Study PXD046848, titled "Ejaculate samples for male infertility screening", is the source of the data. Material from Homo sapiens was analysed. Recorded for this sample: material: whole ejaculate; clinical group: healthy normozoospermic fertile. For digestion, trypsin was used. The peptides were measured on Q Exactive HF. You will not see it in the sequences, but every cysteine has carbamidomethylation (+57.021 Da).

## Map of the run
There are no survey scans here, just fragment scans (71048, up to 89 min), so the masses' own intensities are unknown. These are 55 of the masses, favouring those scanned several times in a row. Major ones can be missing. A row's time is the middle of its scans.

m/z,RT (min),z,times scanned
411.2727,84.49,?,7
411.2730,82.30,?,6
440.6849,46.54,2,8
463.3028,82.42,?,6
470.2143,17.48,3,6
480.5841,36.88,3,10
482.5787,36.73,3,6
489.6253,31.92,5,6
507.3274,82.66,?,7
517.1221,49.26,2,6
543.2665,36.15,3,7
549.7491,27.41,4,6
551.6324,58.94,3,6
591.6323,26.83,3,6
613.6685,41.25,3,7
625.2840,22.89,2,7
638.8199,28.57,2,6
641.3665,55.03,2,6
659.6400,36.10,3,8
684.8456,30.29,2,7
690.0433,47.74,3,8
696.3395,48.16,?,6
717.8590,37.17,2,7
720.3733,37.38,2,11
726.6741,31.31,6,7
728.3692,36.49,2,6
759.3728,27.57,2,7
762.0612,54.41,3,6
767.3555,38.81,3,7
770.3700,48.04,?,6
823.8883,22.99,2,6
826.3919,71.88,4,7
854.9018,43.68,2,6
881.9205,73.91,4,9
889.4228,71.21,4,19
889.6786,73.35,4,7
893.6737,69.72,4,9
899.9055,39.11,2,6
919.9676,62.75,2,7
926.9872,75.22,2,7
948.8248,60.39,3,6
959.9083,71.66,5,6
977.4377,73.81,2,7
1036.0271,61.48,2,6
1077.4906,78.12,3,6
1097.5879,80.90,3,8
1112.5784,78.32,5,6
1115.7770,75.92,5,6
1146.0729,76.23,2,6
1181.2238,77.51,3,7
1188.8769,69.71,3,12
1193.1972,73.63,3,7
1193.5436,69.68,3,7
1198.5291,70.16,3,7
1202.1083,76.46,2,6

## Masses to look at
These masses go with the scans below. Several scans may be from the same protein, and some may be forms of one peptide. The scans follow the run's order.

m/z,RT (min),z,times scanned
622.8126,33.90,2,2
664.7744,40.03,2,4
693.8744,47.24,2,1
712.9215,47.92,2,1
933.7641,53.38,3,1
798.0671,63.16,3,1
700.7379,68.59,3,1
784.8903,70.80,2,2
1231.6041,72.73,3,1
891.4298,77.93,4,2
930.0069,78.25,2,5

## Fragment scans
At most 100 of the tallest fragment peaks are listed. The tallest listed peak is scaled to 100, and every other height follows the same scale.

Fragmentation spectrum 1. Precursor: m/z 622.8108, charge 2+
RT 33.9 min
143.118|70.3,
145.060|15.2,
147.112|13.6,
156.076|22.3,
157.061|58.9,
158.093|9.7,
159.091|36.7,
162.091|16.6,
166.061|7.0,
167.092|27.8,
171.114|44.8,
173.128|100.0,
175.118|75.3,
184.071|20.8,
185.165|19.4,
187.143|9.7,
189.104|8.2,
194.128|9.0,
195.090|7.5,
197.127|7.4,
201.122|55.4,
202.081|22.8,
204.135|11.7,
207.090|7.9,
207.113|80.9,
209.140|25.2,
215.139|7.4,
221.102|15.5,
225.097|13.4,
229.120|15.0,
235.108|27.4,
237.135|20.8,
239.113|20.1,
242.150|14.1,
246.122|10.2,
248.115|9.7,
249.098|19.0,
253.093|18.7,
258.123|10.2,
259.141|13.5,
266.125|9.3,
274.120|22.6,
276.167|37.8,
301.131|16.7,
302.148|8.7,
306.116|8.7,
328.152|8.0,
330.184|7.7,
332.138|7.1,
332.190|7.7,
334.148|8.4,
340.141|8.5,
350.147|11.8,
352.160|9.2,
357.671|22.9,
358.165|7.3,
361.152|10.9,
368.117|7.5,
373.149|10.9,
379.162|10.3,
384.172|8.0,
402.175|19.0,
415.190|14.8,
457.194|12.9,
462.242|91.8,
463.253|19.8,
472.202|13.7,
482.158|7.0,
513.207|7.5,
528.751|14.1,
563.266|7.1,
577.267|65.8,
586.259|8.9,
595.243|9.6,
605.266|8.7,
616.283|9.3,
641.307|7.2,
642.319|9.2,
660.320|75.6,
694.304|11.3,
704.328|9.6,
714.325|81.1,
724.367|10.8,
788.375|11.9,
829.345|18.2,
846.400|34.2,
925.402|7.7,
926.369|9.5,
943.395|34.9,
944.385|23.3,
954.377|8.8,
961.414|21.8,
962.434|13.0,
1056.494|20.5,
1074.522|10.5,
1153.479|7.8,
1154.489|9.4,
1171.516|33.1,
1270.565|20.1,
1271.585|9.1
Proposed sequence: AVIDWPTEEGK - 99%
Protein: Retinoid-inducible serine carboxypeptidase (SCPEP1, Q9HB40)
Peak annotations: [(143.12, "a2"), (147.11, "y1"), (159.09, "imm(W)"), (171.11, "b2"), (204.14, "y2"), (415.19, "y7-NH3++"), (528.75, "y9-H2O++"), (563.27, "y5"), (642.32, "y6-H2O"), (660.32, "y6"), (846.40, "y7"), (944.39, "y8-NH3"), (961.41, "y8"), (1056.49, "y9-H2O"), (1074.52, "y9")]

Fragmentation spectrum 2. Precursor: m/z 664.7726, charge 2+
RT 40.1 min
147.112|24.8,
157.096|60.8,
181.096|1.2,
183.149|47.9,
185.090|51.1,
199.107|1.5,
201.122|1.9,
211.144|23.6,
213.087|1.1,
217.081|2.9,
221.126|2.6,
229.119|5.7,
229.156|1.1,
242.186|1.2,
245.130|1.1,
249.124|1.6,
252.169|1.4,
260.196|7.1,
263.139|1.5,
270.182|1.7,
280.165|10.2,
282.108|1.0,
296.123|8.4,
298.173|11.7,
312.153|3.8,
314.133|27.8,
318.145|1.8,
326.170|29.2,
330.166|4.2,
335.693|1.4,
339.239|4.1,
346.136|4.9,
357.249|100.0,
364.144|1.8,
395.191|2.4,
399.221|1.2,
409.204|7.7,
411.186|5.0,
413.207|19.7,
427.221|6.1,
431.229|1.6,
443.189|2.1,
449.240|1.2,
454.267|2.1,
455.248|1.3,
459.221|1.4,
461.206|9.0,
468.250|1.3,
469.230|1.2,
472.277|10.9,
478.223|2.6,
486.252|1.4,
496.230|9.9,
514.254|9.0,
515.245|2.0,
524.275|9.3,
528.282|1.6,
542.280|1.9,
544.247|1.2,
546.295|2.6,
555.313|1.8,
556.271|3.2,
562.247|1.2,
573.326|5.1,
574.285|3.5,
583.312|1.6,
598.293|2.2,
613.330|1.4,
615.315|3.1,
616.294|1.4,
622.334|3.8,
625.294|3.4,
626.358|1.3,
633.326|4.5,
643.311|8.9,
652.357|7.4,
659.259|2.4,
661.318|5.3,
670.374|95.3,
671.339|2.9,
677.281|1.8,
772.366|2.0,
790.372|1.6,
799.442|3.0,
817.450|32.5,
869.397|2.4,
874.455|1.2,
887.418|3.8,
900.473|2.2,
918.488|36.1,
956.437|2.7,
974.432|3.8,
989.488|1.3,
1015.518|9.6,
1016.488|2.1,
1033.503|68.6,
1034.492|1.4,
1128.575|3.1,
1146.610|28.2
Proposed sequence: unassigned

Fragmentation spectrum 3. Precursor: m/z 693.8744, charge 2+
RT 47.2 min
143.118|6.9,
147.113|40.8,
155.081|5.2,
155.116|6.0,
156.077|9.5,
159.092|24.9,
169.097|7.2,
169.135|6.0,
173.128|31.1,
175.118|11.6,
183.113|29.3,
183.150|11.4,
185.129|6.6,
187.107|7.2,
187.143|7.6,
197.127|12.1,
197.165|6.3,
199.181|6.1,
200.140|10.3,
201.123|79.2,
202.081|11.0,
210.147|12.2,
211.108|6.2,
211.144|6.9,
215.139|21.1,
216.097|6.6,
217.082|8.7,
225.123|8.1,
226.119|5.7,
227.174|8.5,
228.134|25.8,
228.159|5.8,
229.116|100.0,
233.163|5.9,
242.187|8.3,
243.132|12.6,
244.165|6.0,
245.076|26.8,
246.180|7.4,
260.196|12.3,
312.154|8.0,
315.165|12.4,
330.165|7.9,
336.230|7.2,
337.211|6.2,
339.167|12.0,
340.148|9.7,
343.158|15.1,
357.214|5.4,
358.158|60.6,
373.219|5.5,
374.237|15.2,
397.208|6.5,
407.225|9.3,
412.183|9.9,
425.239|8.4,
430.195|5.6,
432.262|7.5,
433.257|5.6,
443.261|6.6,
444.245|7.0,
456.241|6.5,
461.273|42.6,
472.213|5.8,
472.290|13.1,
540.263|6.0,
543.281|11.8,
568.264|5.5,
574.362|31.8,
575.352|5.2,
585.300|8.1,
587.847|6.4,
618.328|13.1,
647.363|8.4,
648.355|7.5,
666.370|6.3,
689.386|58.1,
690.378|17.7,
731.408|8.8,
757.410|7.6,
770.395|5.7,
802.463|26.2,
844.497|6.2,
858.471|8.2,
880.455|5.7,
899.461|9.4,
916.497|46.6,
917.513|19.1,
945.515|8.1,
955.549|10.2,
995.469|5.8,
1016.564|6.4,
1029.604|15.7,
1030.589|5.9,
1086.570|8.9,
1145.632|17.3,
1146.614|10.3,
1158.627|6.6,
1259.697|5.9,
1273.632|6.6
Proposed sequence: LDELNIDISNIK - 99%
Protein: Glycerol kinase 2 (GK2, Q14410)
Peak annotations: [(147.11, "y1"), (200.14, "int. LN-CO"), (201.12, "a2"), (202.08, "int. SN"), (211.11, "b2-H2O"), (215.14, "int. EL-CO"), (217.08, "int. DE-CO"), (225.12, "int. EL-H2O"), (228.13, "int. LN"), (229.12, "b2"), (242.19, "y2-H2O"), (243.13, "int. EL"), (245.08, "int. DE"), (260.20, "y2"), (315.17, "int. ISN"), (330.17, "a3"), (340.15, "b3-H2O"), (343.16, "int. NID"), (357.21, "y3-NH3"), (358.16, "b3"), (374.24, "y3"), (430.20, "int. DISN"), (443.26, "y4-H2O"), (444.25, "y4-NH3"), (456.24, "int. LNID"), (461.27, "y4"), (568.26, "b5-NH3"), (574.36, "y5"), (689.39, "y6"), (802.46, "y7"), (916.50, "y8"), (1029.60, "y9"), (1158.63, "y10")]

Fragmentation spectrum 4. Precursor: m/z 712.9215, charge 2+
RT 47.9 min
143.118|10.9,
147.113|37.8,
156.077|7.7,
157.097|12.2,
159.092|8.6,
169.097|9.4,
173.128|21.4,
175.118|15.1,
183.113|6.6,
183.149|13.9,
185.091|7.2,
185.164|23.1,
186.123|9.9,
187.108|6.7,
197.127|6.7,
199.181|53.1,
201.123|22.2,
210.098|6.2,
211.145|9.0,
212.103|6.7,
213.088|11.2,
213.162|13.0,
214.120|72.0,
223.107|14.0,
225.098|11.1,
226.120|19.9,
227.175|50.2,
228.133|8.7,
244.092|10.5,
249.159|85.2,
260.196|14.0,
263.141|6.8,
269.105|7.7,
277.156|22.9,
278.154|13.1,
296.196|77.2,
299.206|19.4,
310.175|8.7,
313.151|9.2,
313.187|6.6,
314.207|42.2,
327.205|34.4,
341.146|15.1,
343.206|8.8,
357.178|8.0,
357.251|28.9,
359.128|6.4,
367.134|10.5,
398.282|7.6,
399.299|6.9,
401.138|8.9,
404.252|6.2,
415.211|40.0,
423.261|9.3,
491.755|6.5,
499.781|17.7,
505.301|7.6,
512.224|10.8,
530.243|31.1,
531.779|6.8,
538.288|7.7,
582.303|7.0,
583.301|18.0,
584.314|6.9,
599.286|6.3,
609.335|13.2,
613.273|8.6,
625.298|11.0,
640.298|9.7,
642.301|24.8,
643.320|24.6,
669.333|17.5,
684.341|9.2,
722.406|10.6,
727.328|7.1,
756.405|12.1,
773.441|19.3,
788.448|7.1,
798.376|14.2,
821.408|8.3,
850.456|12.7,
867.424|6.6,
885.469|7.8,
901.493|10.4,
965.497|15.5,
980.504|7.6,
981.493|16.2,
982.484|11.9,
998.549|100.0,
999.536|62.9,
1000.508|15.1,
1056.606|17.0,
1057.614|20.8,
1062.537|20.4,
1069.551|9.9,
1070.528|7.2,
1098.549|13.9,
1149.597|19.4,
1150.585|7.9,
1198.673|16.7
Proposed sequence: ILSIPQSSLEPLK - 99%
Protein: Long-chain-fatty-acid--CoA ligase ACSBG2 (ACSBG2, Q5FVE4)
Peak annotations: [(147.11, "y1"), (199.18, "a2"), (227.18, "b2"), (260.20, "y2"), (296.20, "b3-H2O"), (313.15, "int. PQS"), (314.21, "b3"), (357.25, "y3"), (499.78, "y9++"), (722.41, "b7-NH3"), (756.41, "y7-NH3"), (773.44, "y7"), (901.49, "y8"), (998.55, "y9"), (1198.67, "y11")]

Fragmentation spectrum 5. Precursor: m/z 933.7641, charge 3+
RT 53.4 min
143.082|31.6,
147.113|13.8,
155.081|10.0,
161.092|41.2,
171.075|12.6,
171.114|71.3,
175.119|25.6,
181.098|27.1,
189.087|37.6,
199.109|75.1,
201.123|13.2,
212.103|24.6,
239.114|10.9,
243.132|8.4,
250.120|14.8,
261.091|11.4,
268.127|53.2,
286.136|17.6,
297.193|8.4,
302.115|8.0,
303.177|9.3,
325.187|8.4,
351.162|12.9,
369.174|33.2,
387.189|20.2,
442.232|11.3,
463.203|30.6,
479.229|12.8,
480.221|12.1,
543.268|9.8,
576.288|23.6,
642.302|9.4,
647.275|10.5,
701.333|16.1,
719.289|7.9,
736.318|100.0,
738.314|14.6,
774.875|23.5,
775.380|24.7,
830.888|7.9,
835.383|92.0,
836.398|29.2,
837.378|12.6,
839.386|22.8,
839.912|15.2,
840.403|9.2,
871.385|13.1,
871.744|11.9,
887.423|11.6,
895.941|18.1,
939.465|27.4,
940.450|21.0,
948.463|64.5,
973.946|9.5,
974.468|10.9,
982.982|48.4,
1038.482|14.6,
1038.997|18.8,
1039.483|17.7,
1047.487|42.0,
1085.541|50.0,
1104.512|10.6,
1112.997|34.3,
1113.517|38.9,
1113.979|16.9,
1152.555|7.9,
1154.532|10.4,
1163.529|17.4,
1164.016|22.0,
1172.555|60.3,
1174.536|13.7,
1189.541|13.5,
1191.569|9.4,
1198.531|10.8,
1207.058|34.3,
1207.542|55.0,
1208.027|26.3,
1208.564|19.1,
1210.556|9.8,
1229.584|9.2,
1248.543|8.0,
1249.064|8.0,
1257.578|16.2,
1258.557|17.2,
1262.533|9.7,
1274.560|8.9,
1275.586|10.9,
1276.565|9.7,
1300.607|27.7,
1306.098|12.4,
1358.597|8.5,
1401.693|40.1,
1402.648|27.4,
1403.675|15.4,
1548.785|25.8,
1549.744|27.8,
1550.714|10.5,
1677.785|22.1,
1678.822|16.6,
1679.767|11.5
Proposed sequence: STPTSTMESSLEFTQSHLVCLCQR - 99%
Protein: Retinoid-inducible serine carboxypeptidase (SCPEP1, Q9HB40)
Peak annotations: [(161.09, "a2"), (171.08, "b2-H2O"), (171.11, "int. TP-CO"), (175.12, "y1"), (181.10, "int. TP-H2O"), (189.09, "b2"), (199.11, "int. TP"), (201.12, "int. SL"), (243.13, "int. LE"), (261.09, "int. ME"), (268.13, "b3-H2O"), (286.14, "b3"), (303.18, "y2"), (369.17, "b4-H2O"), (387.19, "b4"), (463.20, "y3"), (543.27, "y8++"), (576.29, "y4"), (642.30, "y10-NH3++"), (701.33, "y11++"), (719.29, "y5-NH3"), (736.32, "y5"), (774.88, "y12++"), (775.38, "y12++ isotope"), (830.89, "y13-NH3++"), (835.38, "y6"), (839.39, "y13++"), (887.42, "y14-NH3++"), (895.94, "y14++"), (939.47, "y15++"), (948.46, "y7"), (973.95, "b18-H2O++"), (974.47, "y16-NH3++"), (982.98, "y16++"), (1038.48, "y17-H2O++"), (1039.00, "y17-NH3++"), (1047.49, "y17++"), (1085.54, "y8"), (1104.51, "y18-NH3++"), (1113.00, "y18++"), (1154.53, "y19-H2O++"), (1163.53, "y19++"), (1172.56, "y9"), (1198.53, "y20-NH3++"), (1207.06, "y20++"), (1249.06, "b22++"), (1257.58, "y21++"), (1300.61, "y10"), (1306.10, "y22++"), (1401.69, "y11"), (1677.79, "y13")]

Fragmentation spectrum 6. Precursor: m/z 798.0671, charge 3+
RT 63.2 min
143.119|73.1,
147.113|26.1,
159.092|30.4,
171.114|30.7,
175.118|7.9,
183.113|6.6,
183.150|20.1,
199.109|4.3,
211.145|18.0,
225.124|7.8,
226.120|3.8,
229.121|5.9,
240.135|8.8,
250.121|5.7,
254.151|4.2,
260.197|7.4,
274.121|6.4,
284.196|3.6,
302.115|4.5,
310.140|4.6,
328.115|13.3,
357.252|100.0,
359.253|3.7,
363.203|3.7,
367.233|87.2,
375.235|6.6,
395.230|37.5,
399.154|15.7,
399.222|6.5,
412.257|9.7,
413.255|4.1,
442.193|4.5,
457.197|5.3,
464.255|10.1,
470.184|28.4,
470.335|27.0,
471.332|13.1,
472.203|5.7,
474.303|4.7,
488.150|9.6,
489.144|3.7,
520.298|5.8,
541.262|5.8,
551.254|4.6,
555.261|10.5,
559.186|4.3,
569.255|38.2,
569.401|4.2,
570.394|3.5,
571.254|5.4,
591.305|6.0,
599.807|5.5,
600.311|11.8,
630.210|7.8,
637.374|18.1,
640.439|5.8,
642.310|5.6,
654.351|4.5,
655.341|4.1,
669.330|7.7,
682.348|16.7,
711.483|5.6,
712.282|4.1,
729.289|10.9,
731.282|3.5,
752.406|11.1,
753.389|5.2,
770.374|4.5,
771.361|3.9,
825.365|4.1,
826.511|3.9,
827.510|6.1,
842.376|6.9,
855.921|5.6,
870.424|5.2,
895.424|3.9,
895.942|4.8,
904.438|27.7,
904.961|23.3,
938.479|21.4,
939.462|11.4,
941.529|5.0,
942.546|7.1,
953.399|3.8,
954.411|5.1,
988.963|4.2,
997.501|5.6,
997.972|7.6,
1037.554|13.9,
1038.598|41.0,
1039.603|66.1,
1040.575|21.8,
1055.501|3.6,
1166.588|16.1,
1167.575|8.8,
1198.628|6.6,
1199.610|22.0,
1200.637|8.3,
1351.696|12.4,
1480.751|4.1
Proposed sequence: AVIDWPTEEGKEVWDYVTVR - 99%
Protein: Retinoid-inducible serine carboxypeptidase (SCPEP1, Q9HB40)
Peak annotations: [(143.12, "a2"), (159.09, "imm(W)"), (171.11, "b2"), (175.12, "y1"), (284.20, "b3"), (375.24, "y3"), (399.22, "b4"), (474.30, "y4"), (637.37, "y5"), (642.31, "int. PTEEGK"), (669.33, "b12-H2O++"), (682.35, "b6"), (752.41, "y6"), (855.92, "y14++"), (895.42, "y15-H2O++"), (895.94, "y15-NH3++"), (904.44, "y15++"), (938.48, "y7"), (988.96, "y16-NH3++"), (997.50, "y16++"), (1037.55, "y8"), (1166.59, "y9"), (1351.70, "y11"), (1480.75, "y12")]

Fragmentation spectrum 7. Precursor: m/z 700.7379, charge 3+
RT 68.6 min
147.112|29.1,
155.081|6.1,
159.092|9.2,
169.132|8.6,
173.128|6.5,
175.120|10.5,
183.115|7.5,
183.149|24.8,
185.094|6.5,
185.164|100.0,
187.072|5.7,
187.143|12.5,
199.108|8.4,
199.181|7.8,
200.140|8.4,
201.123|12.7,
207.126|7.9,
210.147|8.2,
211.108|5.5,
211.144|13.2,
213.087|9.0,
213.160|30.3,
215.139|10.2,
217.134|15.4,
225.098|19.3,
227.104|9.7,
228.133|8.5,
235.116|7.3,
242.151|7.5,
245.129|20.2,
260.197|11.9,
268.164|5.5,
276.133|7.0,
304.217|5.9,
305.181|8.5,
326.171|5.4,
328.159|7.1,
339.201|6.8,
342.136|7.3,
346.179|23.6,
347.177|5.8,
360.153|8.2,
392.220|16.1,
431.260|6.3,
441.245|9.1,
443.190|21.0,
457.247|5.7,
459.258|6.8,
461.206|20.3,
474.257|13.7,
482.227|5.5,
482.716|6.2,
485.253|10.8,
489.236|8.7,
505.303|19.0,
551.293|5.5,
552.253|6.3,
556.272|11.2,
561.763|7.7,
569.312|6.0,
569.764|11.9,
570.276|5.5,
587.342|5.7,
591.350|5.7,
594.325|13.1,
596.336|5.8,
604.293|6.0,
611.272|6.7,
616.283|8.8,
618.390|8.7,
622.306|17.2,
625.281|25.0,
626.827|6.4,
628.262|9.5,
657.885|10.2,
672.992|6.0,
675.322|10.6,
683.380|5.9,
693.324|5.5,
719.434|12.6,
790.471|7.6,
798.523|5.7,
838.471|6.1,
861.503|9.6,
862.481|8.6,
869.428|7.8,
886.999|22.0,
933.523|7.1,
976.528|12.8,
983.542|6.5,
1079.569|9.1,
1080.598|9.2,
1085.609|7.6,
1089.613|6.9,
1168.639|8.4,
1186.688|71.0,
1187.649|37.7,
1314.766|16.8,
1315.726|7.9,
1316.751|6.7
Proposed sequence: VIDPFTIKPLDAATIISSAK - 99%
Protein: Transketolase-like protein 2 (TKTL2, Q9H0I9)
Peak annotations: [(147.11, "y1"), (185.16, "a2"), (200.14, "y2-H2O"), (201.12, "y2-NH3"), (213.16, "b2"), (305.18, "y3"), (326.17, "int. IDP"), (346.18, "int. PFT"), (392.22, "y4"), (431.26, "y9++"), (459.26, "int. PFTI"), (461.21, "int. DPFT"), (505.30, "y5"), (618.39, "y6"), (657.89, "y13++"), (719.43, "y7"), (790.47, "y8"), (838.47, "y16++"), (861.50, "y9"), (887.00, "y17++"), (933.52, "b18-NH3++"), (976.53, "y10"), (1089.61, "y11"), (1168.64, "y12-H2O"), (1186.69, "y12"), (1314.77, "y13")]

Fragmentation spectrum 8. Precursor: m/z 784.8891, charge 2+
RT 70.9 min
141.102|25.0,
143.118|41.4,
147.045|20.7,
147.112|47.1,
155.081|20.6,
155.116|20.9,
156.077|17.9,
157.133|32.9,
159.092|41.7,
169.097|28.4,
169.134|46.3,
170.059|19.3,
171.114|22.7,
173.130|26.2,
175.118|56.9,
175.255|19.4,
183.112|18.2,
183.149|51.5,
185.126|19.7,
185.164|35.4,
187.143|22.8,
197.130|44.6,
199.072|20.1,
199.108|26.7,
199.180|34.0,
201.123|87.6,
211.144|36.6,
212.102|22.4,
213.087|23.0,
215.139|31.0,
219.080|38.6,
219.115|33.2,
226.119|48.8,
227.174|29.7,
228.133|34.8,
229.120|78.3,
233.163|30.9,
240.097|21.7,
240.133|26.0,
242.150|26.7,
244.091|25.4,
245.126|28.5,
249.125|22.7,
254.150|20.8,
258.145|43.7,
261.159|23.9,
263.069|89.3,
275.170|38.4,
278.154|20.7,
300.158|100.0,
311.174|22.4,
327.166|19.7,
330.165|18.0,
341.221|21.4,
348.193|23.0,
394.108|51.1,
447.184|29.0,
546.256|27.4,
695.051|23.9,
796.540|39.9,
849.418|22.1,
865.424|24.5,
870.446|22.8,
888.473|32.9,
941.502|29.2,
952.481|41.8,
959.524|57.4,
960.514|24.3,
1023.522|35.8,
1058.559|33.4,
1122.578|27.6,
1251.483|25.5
Proposed sequence: DLAM[+15.9949]VASDMM[+15.9949]VLLK - 45%; DLAM[+15.9949]VASDM[+15.9949]MVLLK - 40%
Same sequence; the site is what is uncertain.
Protein: Retinoid-inducible serine carboxypeptidase (SCPEP1, Q9HB40)
Peak annotations for the leading candidate: [(147.11, "y1"), (201.12, "a2"), (229.12, "b2"), (300.16, "b3"), (447.18, "b4"), (546.26, "b5"), (952.48, "y8"), (959.52, "y9-CH4SO"), (1023.52, "y9"), (1122.58, "y10")]

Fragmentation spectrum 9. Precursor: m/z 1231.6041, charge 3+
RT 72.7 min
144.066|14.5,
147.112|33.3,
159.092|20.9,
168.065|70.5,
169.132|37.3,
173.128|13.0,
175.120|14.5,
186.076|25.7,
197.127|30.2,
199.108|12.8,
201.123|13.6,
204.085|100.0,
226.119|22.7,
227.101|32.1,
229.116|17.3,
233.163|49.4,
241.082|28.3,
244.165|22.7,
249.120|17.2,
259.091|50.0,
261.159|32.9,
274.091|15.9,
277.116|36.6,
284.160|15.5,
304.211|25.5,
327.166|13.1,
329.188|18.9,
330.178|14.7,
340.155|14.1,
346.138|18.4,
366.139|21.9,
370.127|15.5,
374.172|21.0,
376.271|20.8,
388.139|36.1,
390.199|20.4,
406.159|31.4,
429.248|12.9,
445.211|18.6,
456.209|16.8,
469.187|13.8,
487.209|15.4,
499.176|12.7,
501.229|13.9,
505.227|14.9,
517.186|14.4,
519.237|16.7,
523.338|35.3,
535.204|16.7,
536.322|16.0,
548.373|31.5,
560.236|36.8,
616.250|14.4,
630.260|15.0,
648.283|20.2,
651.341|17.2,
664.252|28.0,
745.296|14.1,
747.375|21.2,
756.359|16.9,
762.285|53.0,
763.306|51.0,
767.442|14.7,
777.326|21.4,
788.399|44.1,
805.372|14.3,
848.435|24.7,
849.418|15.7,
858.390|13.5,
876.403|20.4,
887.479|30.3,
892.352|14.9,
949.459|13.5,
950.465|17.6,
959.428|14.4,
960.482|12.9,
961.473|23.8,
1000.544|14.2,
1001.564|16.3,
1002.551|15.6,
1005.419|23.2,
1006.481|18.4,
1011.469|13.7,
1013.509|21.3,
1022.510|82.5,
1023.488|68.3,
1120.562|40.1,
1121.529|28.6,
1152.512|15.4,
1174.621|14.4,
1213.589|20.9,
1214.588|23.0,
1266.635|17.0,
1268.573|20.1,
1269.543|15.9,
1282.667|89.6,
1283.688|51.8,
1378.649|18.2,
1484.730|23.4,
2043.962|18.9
Proposed sequence: IFEEEEVEFISVPVPEFADSDPANIVHDFNKK via the M+2 peak - 99%
Protein: Integral membrane protein 2B (ITM2B, Q9Y287)
Peak annotations: [(147.11, "y1"), (233.16, "a2"), (261.16, "b2"), (284.16, "int. SVP"), (390.20, "b3"), (406.16, "int. FEE"), (501.23, "b4-H2O"), (505.23, "int. EVEF"), (519.24, "b4"), (535.20, "int. FEEE"), (536.32, "y4"), (630.26, "b5-H2O"), (648.28, "b5"), (651.34, "y5"), (777.33, "b6"), (788.40, "y6"), (858.39, "b7-H2O"), (876.40, "b7"), (887.48, "y7"), (1000.54, "y8"), (1005.42, "b8"), (1022.51, "y18++"), (1120.56, "y20++"), (1152.51, "b9"), (1213.59, "y22++"), (1282.67, "y11"), (1484.73, "y13"), (2043.96, "y18")]

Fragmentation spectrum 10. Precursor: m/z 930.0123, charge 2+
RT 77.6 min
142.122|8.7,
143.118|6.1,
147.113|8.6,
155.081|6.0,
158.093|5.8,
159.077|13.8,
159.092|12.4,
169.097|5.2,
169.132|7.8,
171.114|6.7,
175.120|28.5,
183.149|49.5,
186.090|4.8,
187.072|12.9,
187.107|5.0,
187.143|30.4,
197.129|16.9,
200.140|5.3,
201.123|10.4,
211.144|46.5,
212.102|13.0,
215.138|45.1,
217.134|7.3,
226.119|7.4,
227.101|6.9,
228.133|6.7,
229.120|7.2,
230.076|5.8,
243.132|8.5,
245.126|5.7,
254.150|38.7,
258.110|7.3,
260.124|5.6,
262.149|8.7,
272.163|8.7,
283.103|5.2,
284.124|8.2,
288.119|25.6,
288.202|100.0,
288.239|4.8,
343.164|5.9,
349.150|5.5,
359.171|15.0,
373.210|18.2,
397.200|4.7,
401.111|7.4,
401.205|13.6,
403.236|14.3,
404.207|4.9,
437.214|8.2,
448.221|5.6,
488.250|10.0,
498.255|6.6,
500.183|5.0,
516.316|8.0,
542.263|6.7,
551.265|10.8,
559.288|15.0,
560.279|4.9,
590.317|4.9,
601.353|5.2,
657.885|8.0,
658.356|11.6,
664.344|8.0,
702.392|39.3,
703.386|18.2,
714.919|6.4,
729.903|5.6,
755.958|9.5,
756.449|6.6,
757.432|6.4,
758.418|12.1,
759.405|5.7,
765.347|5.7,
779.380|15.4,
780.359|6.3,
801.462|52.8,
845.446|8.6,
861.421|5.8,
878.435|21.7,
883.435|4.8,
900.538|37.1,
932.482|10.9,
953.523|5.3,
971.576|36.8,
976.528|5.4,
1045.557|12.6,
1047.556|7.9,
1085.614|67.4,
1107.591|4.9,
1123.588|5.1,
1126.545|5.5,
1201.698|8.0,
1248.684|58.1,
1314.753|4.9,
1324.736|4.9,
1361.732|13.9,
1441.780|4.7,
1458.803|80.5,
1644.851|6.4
Proposed sequence: LTGEPLYNAVVWLDLR - 50%; ITGEPLYNAVVWLDLR - 50%
The I/L forms fit the peaks equally well.
Protein: Glycerol kinase 2 (GK2, Q14410) (or a close relative)
Peak annotations for the leading candidate: [(143.12, "int. AV-CO"), (158.09, "y1-NH3"), (159.08, "int. TG"), (159.09, "imm(W)"), (171.11, "int. AV"), (175.12, "y1"), (183.15, "int. PL-CO"), (186.09, "int. NA"), (187.07, "int. GE"), (187.14, "a2"), (197.13, "b2-H2O"), (201.12, "int. LD-CO"), (211.14, "int. PL"), (215.14, "b2"), (229.12, "int. LD"), (254.15, "b3-H2O"), (272.16, "b3"), (284.12, "int. GEP"), (288.12, "int. TGE"), (288.20, "y2"), (349.15, "int. YNA"), (373.21, "a4"), (401.21, "b4"), (403.24, "y3"), (448.22, "int. YNAV"), (488.25, "int. PLYN"), (498.26, "b5"), (516.32, "y4"), (559.29, "int. PLYNA"), (658.36, "int. PLYNAV"), (702.39, "y5"), (729.90, "y12++"), (801.46, "y6"), (900.54, "y7"), (971.58, "y8"), (1085.61, "y9"), (1248.68, "y10"), (1361.73, "y11"), (1441.78, "y12-NH3"), (1458.80, "y12"), (1644.85, "y14")]

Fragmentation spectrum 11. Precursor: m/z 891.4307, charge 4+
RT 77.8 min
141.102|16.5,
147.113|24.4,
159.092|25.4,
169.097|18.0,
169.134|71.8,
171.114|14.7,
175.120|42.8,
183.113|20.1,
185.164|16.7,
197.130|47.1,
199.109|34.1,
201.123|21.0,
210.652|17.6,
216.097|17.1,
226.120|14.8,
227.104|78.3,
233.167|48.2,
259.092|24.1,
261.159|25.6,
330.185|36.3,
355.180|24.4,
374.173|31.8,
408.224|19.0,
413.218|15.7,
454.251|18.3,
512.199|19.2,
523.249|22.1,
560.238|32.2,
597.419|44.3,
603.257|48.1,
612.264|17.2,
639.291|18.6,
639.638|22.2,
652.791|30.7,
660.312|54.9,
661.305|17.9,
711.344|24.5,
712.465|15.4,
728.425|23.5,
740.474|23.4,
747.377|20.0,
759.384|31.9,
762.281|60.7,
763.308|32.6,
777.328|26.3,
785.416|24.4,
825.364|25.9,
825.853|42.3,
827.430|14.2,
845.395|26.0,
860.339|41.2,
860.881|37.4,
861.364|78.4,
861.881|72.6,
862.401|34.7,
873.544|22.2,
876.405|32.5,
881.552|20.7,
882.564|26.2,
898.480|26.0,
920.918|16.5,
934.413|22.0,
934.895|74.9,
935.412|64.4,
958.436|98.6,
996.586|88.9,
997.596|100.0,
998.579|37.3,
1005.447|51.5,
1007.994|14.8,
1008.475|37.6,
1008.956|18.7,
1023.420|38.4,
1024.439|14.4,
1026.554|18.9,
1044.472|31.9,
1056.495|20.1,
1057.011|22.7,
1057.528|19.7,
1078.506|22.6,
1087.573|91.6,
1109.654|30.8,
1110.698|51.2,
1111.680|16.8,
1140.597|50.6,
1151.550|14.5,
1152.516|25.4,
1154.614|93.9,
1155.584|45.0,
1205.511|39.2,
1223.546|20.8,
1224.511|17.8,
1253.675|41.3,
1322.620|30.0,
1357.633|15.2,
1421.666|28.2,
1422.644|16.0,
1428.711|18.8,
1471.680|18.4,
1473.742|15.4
Proposed sequence: IFEEEEVEFISVPVPEFADSDPANIVHDFNK - 99%
Protein: Integral membrane protein 2B (ITM2B, Q9Y287)
Peak annotations: [(147.11, "y1"), (233.17, "a2"), (261.16, "b2"), (374.17, "int. PEF"), (408.22, "y3"), (523.25, "y4"), (560.24, "int. PEFAD"), (639.29, "y17+++"), (660.31, "y5"), (759.38, "y6"), (777.33, "b6"), (845.40, "y15++"), (876.41, "b7"), (958.44, "y17++"), (1005.45, "b8"), (1007.99, "y18++"), (1056.50, "y19++"), (1057.53, "y9"), (1152.52, "b9"), (1154.61, "y10"), (1471.68, "y13")]

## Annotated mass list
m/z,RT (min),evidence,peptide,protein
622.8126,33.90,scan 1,AVIDWPTEEGK,SCPEP1
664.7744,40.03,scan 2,not assigned,-
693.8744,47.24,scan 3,LDELNIDISNIK,GK2
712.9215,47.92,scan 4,ILSIPQSSLEPLK,ACSBG2
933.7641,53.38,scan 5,STPTSTMESSLEFTQSHLVCLCQR,SCPEP1
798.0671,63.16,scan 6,AVIDWPTEEGKEVWDYVTVR,SCPEP1
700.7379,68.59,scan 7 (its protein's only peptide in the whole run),VIDPFTIKPLDAATIISSAK,TKTL2 (rests on one peptide)
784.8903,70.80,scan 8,DLAM[+15.9949]VASDMM[+15.9949]VLLK (site uncertain),SCPEP1
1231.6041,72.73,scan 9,IFEEEEVEFISVPVPEFADSDPANIVHDFNKK via the M+2 peak,ITM2B
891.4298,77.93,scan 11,IFEEEEVEFISVPVPEFADSDPANIVHDFNK,ITM2B
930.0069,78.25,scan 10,LTGEPLYNAVVWLDLR (I or L uncertain),GK2 (or a close relative)

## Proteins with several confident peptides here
- Scans 1, 5, 6 and 8: 4 peptides of Retinoid-inducible serine carboxypeptidase (SCPEP1, Q9HB40). These scans cover residues 27-46, 134-147 and 276-299 of its 452 residues.
- Scans 3 and 10: 2 peptides of Glycerol kinase 2 (GK2, Q14410). These scans cover residues 75-86 and 103-118 of its 553 residues. 1 of the peptides could also come from a close relative.
- Scans 9 and 11: 2 peptides of Integral membrane protein 2B (ITM2B, Q9Y287). These scans cover residues 121-152 of its 266 residues.